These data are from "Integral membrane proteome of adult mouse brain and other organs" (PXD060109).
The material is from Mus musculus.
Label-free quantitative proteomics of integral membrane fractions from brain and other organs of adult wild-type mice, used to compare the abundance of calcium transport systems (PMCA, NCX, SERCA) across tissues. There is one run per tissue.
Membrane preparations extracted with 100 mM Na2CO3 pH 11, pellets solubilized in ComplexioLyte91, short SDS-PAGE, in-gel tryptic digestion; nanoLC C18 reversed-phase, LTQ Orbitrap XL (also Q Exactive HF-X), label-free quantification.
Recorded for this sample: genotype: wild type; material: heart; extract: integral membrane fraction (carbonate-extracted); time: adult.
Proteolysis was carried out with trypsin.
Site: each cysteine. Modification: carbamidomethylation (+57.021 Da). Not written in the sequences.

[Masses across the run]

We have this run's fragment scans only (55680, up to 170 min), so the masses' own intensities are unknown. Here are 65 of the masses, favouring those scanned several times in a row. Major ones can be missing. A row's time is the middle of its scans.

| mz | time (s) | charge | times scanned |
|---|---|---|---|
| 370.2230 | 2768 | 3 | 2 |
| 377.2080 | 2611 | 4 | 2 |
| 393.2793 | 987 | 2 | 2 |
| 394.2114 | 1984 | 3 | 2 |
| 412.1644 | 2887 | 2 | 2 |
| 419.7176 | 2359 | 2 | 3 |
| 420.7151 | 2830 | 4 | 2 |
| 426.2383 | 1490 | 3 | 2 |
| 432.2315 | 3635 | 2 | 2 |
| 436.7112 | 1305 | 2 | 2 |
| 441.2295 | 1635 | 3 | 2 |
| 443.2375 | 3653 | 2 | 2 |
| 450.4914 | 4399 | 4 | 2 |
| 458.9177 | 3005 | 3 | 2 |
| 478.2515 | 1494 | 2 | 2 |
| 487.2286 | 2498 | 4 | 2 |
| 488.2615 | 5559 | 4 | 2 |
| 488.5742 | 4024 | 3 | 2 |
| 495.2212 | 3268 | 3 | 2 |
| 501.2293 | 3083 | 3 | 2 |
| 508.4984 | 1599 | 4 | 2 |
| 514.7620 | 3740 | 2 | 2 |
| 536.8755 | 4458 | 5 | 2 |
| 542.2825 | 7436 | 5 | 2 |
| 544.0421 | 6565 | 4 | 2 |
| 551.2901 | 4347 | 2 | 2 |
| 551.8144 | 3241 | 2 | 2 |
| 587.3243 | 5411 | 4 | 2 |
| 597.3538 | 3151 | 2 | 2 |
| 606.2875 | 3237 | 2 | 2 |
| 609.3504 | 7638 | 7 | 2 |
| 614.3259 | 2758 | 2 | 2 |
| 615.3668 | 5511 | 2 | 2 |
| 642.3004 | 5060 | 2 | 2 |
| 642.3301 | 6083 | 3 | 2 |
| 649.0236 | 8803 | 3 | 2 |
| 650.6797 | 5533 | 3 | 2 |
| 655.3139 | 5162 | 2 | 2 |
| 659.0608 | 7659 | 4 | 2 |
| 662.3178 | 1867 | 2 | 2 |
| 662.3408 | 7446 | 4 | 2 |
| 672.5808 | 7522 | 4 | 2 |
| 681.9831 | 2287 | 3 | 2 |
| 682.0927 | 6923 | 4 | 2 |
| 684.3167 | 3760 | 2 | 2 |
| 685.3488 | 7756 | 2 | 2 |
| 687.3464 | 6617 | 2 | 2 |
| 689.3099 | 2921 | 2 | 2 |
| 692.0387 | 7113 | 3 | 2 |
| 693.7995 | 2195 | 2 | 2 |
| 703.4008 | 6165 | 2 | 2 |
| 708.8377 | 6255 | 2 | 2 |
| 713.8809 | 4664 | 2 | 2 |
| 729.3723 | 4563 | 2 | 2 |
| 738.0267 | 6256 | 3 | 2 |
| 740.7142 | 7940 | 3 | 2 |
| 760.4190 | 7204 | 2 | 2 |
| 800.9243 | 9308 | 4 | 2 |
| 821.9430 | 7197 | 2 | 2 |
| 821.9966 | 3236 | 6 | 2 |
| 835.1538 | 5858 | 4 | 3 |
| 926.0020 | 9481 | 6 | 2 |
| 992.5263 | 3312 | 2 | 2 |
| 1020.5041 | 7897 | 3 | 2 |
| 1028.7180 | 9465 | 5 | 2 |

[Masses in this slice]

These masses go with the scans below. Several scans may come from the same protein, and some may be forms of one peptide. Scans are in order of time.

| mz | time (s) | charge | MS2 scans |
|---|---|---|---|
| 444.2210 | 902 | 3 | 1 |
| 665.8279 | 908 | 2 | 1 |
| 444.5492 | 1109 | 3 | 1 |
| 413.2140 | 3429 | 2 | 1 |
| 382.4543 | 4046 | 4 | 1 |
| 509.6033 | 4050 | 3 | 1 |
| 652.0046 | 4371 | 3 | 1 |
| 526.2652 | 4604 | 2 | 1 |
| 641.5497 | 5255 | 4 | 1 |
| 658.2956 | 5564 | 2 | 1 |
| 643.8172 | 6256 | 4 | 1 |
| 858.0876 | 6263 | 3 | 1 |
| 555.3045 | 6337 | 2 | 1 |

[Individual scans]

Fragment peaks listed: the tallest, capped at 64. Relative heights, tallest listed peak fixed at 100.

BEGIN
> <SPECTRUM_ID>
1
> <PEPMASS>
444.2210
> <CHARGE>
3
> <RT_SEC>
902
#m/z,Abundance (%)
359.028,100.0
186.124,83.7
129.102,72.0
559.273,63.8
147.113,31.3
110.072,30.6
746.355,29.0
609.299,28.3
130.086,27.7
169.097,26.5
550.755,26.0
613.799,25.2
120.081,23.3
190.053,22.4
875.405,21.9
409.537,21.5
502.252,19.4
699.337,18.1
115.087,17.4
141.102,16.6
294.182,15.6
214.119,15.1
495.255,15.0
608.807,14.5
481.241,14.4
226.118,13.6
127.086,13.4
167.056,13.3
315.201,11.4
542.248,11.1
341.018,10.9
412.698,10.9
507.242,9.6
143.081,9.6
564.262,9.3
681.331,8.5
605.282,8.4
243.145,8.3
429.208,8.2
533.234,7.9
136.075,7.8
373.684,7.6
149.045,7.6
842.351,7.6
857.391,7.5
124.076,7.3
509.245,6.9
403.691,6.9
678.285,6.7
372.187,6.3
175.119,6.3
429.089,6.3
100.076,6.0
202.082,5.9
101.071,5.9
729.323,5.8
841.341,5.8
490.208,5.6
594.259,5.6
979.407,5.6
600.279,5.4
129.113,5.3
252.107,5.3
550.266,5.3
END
Assignment: NVNKEHNSNFK - 0.99
Protein: Beta-sarcoglycan (Sgcb, P82349)
Fragment assignments: 147.11 y1 | 294.18 y2 | 495.26 y4 | 609.30 y5 | 746.36 y6 | 373.68 y6 2+ | 875.41 y7 | 502.25 y8 2+ | 559.27 y9 2+ | 608.81 y10 2+ | 214.12 b2 | 129.10 y1-H2O | 130.09 y1-NH3 | 729.32 y6-NH3 | 857.39 y7-H2O | 550.27 y9-H2O 2+ | 550.76 y9-NH3 2+ | 186.12 a2 | 202.08 internal NS | 243.15 internal NK | 252.11 internal HN | 372.19 internal NKE | 509.25 internal NKEH | 110.07 immonium H | 120.08 immonium F

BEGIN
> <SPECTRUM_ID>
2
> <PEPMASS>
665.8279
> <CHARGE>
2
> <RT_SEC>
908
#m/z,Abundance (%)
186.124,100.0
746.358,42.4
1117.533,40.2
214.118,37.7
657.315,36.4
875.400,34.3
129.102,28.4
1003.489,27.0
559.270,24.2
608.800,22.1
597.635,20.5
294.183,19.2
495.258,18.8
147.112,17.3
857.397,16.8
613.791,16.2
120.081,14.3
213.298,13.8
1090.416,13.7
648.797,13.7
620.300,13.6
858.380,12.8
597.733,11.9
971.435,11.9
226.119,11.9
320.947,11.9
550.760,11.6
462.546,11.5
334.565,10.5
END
The same neutral mass as scan 1, in a different charge state and at about the same time. Shared peaks include that scan's b2, y1, y2, y4, y6, y7, y9 2+ and y10 2+.
Assignment: NVNKEHNSNFK - 0.99
Protein: Beta-sarcoglycan (Sgcb, P82349)
Fragment assignments: 147.11 y1 | 294.18 y2 | 495.26 y4 | 746.36 y6 | 875.40 y7 | 1003.49 y8 | 1117.53 y9 | 559.27 y9 2+ | 608.80 y10 2+ | 214.12 b2 | 129.10 y1-H2O | 857.40 y7-H2O | 858.38 y7-NH3 | 550.76 y9-NH3 2+ | 186.12 a2 | 657.32 parent-NH3 2+ | 120.08 immonium F

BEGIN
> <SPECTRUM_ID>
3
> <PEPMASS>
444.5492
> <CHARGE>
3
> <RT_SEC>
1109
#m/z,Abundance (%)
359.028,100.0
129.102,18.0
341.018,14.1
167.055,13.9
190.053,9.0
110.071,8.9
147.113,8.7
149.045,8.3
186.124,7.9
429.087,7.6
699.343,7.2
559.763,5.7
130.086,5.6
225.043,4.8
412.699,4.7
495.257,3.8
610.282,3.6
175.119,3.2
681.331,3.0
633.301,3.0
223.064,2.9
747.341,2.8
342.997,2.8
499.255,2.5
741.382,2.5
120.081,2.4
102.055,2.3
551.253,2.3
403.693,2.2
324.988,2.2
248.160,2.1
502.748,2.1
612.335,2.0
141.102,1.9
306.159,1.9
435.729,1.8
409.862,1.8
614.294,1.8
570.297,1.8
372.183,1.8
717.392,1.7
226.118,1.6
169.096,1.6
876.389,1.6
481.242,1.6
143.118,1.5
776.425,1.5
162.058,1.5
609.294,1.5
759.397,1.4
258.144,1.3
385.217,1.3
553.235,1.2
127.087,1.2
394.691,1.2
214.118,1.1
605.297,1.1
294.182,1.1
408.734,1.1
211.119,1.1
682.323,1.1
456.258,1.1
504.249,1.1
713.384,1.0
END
Relative to scan 2, the neutral mass is about 0.98 Da heavier. The peaks in common include that scan's b2, y1, y2 and y4. Shifted by that mass, divided by the ion's charge: that scan's y6 to 747.34, y7 to 876.39, y9 2+ to 559.76, y10 2+ to 609.29.
Assignment: NVNKEHN[Deamidated]SNFK - 0.95
Protein: Beta-sarcoglycan (Sgcb, P82349)
Fragment assignments: 147.11 y1 | 294.18 y2 | 495.26 y4 | 610.28 y5 | 747.34 y6 | 876.39 y7 | 502.75 y8 2+ | 559.76 y9 2+ | 609.29 y10 2+ | 214.12 b2 | 456.26 b4 | 129.10 y1-H2O | 130.09 y1-NH3 | 551.25 y9-NH3 2+ | 186.12 a2 | 102.06 immonium E | 110.07 immonium H | 120.08 immonium F

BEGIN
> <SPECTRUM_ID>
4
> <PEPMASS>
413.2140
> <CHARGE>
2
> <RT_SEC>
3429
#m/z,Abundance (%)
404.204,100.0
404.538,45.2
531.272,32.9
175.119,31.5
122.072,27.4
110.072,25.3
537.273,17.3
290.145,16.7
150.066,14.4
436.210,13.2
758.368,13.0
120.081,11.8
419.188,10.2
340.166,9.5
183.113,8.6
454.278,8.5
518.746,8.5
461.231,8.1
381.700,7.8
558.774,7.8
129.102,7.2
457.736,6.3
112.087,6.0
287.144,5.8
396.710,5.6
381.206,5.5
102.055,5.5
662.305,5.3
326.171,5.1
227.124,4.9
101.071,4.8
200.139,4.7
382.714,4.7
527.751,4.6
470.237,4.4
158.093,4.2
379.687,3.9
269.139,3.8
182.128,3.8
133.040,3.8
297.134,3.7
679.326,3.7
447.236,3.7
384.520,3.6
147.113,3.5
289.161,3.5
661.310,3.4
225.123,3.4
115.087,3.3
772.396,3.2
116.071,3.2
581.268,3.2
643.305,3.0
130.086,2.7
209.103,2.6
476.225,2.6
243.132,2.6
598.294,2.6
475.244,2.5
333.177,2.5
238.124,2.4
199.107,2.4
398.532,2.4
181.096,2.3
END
Assignment: unidentified

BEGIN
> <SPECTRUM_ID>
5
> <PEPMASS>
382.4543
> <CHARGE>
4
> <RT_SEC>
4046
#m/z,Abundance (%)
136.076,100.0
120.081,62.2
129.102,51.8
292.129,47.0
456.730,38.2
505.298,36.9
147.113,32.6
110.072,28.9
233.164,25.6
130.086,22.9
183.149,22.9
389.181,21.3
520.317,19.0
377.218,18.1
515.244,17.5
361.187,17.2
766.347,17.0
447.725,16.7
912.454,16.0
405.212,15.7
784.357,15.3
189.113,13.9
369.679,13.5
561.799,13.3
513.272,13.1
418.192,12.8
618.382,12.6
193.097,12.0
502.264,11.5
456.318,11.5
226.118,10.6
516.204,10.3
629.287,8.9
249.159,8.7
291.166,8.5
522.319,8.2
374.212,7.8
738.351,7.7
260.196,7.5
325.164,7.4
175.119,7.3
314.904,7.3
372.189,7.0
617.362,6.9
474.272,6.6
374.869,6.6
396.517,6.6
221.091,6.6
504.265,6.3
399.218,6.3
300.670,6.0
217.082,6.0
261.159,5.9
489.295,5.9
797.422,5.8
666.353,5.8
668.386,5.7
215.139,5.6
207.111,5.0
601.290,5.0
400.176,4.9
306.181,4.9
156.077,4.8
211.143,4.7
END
Assignment: AGYIPIDEDRLHK - 0.98
Protein: Beta-sarcoglycan (Sgcb, P82349)
Fragment assignments: 147.11 y1 | 668.39 y5 | 797.42 y6 | 399.22 y6 2+ | 912.45 y7 | 456.73 y7 2+ | 513.27 y8 2+ | 561.80 y9 2+ | 374.87 y9 3+ | 292.13 b3 | 405.21 b4 | 502.26 b5 | 129.10 y1-H2O | 130.09 y1-NH3 | 447.73 y7-H2O 2+ | 504.27 y8-H2O 2+ | 377.22 a4 | 474.27 a5 | 516.20 internal DEDR | 110.07 immonium H | 136.08 immonium Y

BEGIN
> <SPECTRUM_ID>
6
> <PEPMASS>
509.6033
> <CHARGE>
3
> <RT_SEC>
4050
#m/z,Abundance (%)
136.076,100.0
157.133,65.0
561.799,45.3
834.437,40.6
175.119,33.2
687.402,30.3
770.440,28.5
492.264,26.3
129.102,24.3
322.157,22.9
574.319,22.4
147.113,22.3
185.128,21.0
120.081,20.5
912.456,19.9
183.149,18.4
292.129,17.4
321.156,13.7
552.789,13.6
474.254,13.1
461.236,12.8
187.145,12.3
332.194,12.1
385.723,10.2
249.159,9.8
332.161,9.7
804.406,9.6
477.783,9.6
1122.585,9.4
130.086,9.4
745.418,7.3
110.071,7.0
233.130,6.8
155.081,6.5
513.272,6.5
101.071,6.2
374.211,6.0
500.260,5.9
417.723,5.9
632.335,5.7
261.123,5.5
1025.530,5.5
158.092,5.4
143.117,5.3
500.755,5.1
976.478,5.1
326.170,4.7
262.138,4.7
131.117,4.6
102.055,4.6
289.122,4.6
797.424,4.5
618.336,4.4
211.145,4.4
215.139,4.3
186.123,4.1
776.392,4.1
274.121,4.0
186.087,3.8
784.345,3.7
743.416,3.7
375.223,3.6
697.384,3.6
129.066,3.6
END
The same neutral mass as scan 5, in a different charge state and at about the same time. The peaks in common include that scan's b3, y1, y6, y7, y8 2+ and y9 2+.
Assignment: AGYIPIDEDRLHK - 0.99
Protein: Beta-sarcoglycan (Sgcb, P82349)
Fragment assignments: 147.11 y1 | 797.42 y6 | 912.46 y7 | 1025.53 y8 | 513.27 y8 2+ | 1122.59 y9 | 561.80 y9 2+ | 618.34 y10 2+ | 129.07 b2 | 292.13 b3 | 129.10 y1-H2O | 130.09 y1-NH3 | 552.79 y9-H2O 2+ | 274.12 b3-H2O | 101.07 a2 | 326.17 internal PID | 102.06 immonium E | 110.07 immonium H | 136.08 immonium Y
Probably co-isolated: AIM[Oxidation]LLEGQK (2+), giving 185.13 b2 | 332.16 b3 | 332.19 y3 | 461.24 y4 | 574.32 y5 | 687.40 y6 | 834.44 y7

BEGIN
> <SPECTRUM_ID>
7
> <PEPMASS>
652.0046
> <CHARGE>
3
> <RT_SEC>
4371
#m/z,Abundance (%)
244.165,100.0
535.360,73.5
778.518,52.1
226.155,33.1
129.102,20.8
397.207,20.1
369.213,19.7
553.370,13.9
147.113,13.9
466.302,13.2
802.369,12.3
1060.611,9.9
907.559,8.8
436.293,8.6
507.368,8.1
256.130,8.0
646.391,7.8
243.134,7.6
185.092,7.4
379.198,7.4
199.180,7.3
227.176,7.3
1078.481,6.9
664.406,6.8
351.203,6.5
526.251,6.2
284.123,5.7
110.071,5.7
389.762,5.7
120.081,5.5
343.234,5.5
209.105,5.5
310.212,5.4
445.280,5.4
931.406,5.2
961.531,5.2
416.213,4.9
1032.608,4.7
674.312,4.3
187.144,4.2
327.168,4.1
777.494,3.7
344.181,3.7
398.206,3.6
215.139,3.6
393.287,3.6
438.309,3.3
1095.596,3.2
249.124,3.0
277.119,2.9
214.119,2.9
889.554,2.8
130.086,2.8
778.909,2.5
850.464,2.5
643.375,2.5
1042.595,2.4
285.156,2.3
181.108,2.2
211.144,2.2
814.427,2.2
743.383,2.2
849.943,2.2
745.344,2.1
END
Assignment: [Acetyl]-AAAAAAAAATEQQGSNGPVKK - 0.90
Protein: Beta-sarcoglycan (Sgcb, P82349)
Fragment assignments: 147.11 y1 | 743.38 y15 2+ | 778.91 y16 2+ | 814.43 y17 2+ | 849.94 y18 2+ | 185.09 b2 | 256.13 b3 | 327.17 b4 | 398.21 b5 | 129.10 y1-H2O | 130.09 y1-NH3

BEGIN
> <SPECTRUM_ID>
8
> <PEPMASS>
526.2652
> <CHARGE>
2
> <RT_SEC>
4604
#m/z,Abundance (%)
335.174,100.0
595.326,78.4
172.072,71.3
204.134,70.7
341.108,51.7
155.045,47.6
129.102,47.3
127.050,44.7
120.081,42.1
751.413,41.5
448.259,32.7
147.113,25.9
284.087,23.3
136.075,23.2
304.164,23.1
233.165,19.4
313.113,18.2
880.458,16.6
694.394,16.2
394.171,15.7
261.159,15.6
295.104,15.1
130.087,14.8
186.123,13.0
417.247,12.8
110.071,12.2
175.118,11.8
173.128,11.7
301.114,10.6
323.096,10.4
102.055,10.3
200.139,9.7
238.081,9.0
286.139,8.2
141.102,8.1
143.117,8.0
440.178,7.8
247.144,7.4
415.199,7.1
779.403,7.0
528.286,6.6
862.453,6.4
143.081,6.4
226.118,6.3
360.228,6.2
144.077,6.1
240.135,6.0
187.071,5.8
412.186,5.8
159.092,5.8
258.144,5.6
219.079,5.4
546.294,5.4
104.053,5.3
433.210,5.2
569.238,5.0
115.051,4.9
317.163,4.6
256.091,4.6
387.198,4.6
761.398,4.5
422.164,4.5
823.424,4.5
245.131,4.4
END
Assignment: GNEGVFIMGK - 0.99
Protein: Beta-sarcoglycan (Sgcb, P82349)
Fragment assignments: 147.11 y1 | 204.13 y2 | 335.17 y3 | 448.26 y4 | 595.33 y5 | 694.39 y6 | 751.41 y7 | 880.46 y8 | 172.07 b2 | 301.11 b3 | 129.10 y1-H2O | 130.09 y1-NH3 | 186.12 y2-H2O | 317.16 y3-H2O | 862.45 y8-H2O | 155.05 b2-NH3 | 284.09 b3-NH3 | 341.11 b4-NH3 | 440.18 b5-NH3 | 144.08 a2 | 187.07 internal EG | 233.17 internal FI-CO | 245.13 internal IM | 247.14 internal VF | 261.16 internal FI | 286.14 internal EGV | 304.16 internal GVF | 360.23 internal VFI | 417.25 internal GVFI | 433.21 internal EGVF | 102.06 immonium E | 104.05 immonium M | 120.08 immonium F

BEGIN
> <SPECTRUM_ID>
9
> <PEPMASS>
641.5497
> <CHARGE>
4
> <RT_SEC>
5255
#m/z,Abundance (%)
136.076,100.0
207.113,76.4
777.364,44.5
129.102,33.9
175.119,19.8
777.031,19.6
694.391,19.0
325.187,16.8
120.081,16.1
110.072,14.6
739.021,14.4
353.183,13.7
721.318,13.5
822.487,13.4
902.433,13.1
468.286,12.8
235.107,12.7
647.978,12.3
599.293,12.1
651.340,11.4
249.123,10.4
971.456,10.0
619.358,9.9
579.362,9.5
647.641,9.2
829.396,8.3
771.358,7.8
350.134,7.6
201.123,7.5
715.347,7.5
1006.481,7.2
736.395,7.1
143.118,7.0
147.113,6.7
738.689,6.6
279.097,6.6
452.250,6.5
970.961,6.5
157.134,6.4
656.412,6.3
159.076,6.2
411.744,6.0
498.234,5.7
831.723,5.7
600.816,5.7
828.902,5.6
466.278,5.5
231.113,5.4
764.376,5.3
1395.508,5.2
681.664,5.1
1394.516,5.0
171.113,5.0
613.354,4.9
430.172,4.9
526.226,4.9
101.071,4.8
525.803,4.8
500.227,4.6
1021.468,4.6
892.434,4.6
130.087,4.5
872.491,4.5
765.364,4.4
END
Assignment: AYDATTHFETTCDDIKDIYKR - 0.99
Protein: Rab GDP dissociation inhibitor beta (Gdi2, Q61598)
Fragment assignments: 175.12 y1 | 466.28 y3 | 579.36 y4 | 694.39 y5 | 822.49 y6 | 411.74 y6 2+ | 468.29 y7 2+ | 525.80 y8 2+ | 764.38 y12 2+ | 828.90 y13 2+ | 902.43 y14 2+ | 970.96 y15 2+ | 647.64 y15 3+ | 738.69 y18 3+ | 777.03 y19 3+ | 235.11 b2 | 350.13 b3 | 207.11 a2 | 279.10 internal YD | 110.07 immonium H | 120.08 immonium F | 136.08 immonium Y | 647.98 y15 3+ M+1 | 739.02 y18 3+ M+1 | 777.36 y19 3+ M+1 | 829.40 y13 2+ M+1 | 971.46 y15 2+ M+1

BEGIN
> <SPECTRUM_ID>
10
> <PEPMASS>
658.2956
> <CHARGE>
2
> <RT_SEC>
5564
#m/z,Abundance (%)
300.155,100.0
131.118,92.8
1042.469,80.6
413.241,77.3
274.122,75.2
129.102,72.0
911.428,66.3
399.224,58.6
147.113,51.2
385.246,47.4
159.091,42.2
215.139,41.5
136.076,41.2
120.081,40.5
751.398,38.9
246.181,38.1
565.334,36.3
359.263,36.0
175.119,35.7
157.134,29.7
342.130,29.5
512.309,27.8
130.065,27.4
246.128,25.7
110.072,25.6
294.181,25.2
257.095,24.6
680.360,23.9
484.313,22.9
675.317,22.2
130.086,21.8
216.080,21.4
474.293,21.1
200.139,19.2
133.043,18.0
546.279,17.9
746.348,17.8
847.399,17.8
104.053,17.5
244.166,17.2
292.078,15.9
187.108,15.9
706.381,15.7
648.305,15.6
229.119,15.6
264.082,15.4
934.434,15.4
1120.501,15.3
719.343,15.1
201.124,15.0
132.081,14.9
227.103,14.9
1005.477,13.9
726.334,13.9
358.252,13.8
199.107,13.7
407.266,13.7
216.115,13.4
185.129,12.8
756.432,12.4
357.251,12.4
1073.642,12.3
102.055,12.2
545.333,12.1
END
Assignment: LCMCADGTLFK - 0.99
Protein: Beta-sarcoglycan (Sgcb, P82349)
Fragment assignments: 147.11 y1 | 294.18 y2 | 407.27 y3 | 565.33 y5 | 680.36 y6 | 751.40 y7 | 911.43 y8 | 1042.47 y9 | 274.12 b2 | 129.10 y1-H2O | 130.09 y1-NH3 | 246.13 a2 | 104.05 immonium M | 120.08 immonium F | 133.04 immonium C(cam)

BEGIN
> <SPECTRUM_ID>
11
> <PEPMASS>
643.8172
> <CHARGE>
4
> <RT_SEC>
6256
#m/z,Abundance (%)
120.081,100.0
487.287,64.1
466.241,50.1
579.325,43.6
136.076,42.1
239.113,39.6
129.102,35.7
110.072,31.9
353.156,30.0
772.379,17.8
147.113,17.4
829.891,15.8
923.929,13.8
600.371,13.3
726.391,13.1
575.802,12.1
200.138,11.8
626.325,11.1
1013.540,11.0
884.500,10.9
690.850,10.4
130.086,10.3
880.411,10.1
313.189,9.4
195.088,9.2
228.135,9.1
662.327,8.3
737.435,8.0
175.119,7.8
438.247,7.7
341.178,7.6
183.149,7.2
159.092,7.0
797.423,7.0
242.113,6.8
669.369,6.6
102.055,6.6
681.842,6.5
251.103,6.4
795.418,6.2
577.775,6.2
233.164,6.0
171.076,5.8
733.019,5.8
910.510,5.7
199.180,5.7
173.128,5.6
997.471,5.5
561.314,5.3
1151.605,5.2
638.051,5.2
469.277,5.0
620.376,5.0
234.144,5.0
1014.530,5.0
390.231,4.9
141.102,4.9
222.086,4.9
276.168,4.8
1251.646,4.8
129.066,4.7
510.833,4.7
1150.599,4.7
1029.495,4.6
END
Assignment: THNILFSTDYETHEFHLPSGVK - 0.99
Protein: Beta-sarcoglycan (Sgcb, P82349)
Fragment assignments: 147.11 y1 | 390.23 y4 | 487.29 y5 | 600.37 y6 | 737.44 y7 | 884.50 y8 | 1013.54 y9 | 1150.60 y10 | 575.80 y10 2+ | 1251.65 y11 | 626.33 y11 2+ | 690.85 y12 2+ | 772.38 y13 2+ | 829.89 y14 2+ | 880.41 y15 2+ | 923.93 y16 2+ | 997.47 y17 2+ | 239.11 b2 | 353.16 b3 | 466.24 b4 | 579.33 b5 | 726.39 b6 | 1029.50 b9 | 129.10 y1-H2O | 130.09 y1-NH3 | 469.28 y5-H2O | 681.84 y12-H2O 2+ | 561.31 b5-H2O | 795.42 b7-H2O | 438.25 a4 | 200.14 internal NI-CO | 228.14 internal NI | 242.11 internal PSG | 102.06 immonium E | 110.07 immonium H | 120.08 immonium F | 136.08 immonium Y | 1151.61 y10 M+1

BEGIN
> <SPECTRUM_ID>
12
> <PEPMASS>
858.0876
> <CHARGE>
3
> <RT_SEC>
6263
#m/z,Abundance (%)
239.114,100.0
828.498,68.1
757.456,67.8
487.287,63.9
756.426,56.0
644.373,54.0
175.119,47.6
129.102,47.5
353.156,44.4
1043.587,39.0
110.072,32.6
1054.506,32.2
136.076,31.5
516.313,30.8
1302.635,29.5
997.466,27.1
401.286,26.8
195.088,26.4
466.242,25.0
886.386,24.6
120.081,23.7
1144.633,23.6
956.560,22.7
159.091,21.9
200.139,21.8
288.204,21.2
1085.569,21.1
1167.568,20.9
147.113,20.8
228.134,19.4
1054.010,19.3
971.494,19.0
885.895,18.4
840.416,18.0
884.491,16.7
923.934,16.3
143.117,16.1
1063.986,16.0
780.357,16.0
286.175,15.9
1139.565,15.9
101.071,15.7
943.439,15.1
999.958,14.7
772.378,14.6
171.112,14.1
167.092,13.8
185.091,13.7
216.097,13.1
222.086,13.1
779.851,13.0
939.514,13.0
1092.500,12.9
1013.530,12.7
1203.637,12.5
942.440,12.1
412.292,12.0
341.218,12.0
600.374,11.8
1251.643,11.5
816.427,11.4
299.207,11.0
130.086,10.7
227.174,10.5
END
Same neutral mass as scan 11, in a different charge state and at about the same time. Recurring here: scan 11's y5, y6, y8, y9, y11, y13 2+, y16 2+ and y17 2+.
Assignment: THNILFSTDYETHEFHLPSGVK - 0.99
Protein: Beta-sarcoglycan (Sgcb, P82349)
Fragment assignments: 147.11 y1 | 487.29 y5 | 600.37 y6 | 884.49 y8 | 1013.53 y9 | 1251.64 y11 | 772.38 y13 2+ | 923.93 y16 2+ | 997.47 y17 2+ | 1054.01 y18 2+ | 1167.57 y20 2+ | 239.11 b2 | 353.16 b3 | 466.24 b4 | 780.36 b13 2+ | 129.10 y1-H2O | 130.09 y1-NH3 | 286.18 y3-NH3 | 341.22 internal NIL | 110.07 immonium H | 120.08 immonium F | 136.08 immonium Y | 1054.51 y18 2+ M+1
Probably co-isolated: KAVLASMDNENM[Oxidation]HTPDIGGQGTTSQAIQDIIR (4+), giving 175.12 y1 | 200.14 b2 | 288.20 y2 | 299.21 b3 | 401.29 y3 | 412.29 b4 | 516.31 y4 | 644.37 y5 | 757.46 y6 | 816.43 b8 | 828.50 y7 | 1043.59 y9 | 1144.63 y10

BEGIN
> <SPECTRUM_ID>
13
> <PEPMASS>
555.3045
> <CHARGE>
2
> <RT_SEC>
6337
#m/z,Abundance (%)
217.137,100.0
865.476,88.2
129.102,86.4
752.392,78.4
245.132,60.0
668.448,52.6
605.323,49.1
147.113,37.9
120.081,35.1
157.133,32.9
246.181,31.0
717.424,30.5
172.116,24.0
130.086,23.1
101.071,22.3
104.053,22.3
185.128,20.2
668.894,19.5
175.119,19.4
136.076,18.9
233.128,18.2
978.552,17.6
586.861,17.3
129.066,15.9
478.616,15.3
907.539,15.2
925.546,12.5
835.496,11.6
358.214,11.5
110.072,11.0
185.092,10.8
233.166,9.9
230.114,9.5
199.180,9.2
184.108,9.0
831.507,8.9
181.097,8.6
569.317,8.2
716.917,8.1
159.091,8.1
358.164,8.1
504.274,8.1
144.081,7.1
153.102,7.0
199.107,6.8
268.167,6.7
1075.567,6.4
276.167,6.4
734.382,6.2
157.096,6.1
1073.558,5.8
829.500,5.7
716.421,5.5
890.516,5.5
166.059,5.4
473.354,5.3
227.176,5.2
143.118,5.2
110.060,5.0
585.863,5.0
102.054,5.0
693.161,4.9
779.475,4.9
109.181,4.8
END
Assignment: MLLFTEVTR - 0.99
Protein: Rab GDP dissociation inhibitor beta (Gdi2, Q61598)
Fragment assignments: 175.12 y1 | 276.17 y2 | 504.27 y4 | 605.32 y5 | 752.39 y6 | 865.48 y7 | 978.55 y8 | 245.13 b2 | 358.21 b3 | 734.38 y6-H2O | 217.14 a2 | 199.18 internal LL-CO | 227.18 internal LL | 102.05 immonium E | 104.05 immonium M | 120.08 immonium F
Probably co-isolated: GATPYGGVKLEDLIVK (3+), giving 129.07 b2 | 147.11 y1 | 230.11 b3 | 246.18 y2 | 716.42 y6 | 829.50 y7 | 1073.56 b11

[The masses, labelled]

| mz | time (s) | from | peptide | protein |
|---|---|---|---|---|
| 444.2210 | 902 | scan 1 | NVNKEHNSNFK | Sgcb |
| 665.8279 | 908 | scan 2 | NVNKEHNSNFK | Sgcb |
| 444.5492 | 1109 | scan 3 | NVNKEHN[Deamidated]SNFK | Sgcb |
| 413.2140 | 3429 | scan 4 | unknown | - |
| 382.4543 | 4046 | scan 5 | AGYIPIDEDRLHK | Sgcb |
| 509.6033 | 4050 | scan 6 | AGYIPIDEDRLHK | Sgcb |
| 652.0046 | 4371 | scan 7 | [Acetyl]-AAAAAAAAATEQQGSNGPVKK | Sgcb |
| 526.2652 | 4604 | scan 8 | GNEGVFIMGK | Sgcb |
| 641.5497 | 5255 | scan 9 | AYDATTHFETTCDDIKDIYKR | Gdi2 |
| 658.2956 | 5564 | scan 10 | LCMCADGTLFK | Sgcb |
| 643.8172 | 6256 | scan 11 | THNILFSTDYETHEFHLPSGVK | Sgcb |
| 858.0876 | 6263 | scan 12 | THNILFSTDYETHEFHLPSGVK | Sgcb |
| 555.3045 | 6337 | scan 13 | MLLFTEVTR | Gdi2 |

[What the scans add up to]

- Scans 1, 2, 3, 5, 6, 7, 8, 10, 11 and 12: 6 peptides of Beta-sarcoglycan (Sgcb, P82349). These scans cover residues 2-22, 33-56, 177-198, 230-239 and 289-299 of its 320 residues.
- Scans 9 and 13: 2 peptides of Rab GDP dissociation inhibitor beta (Gdi2, Q61598). These scans cover residues 90-98 and 403-423 of its 445 residues.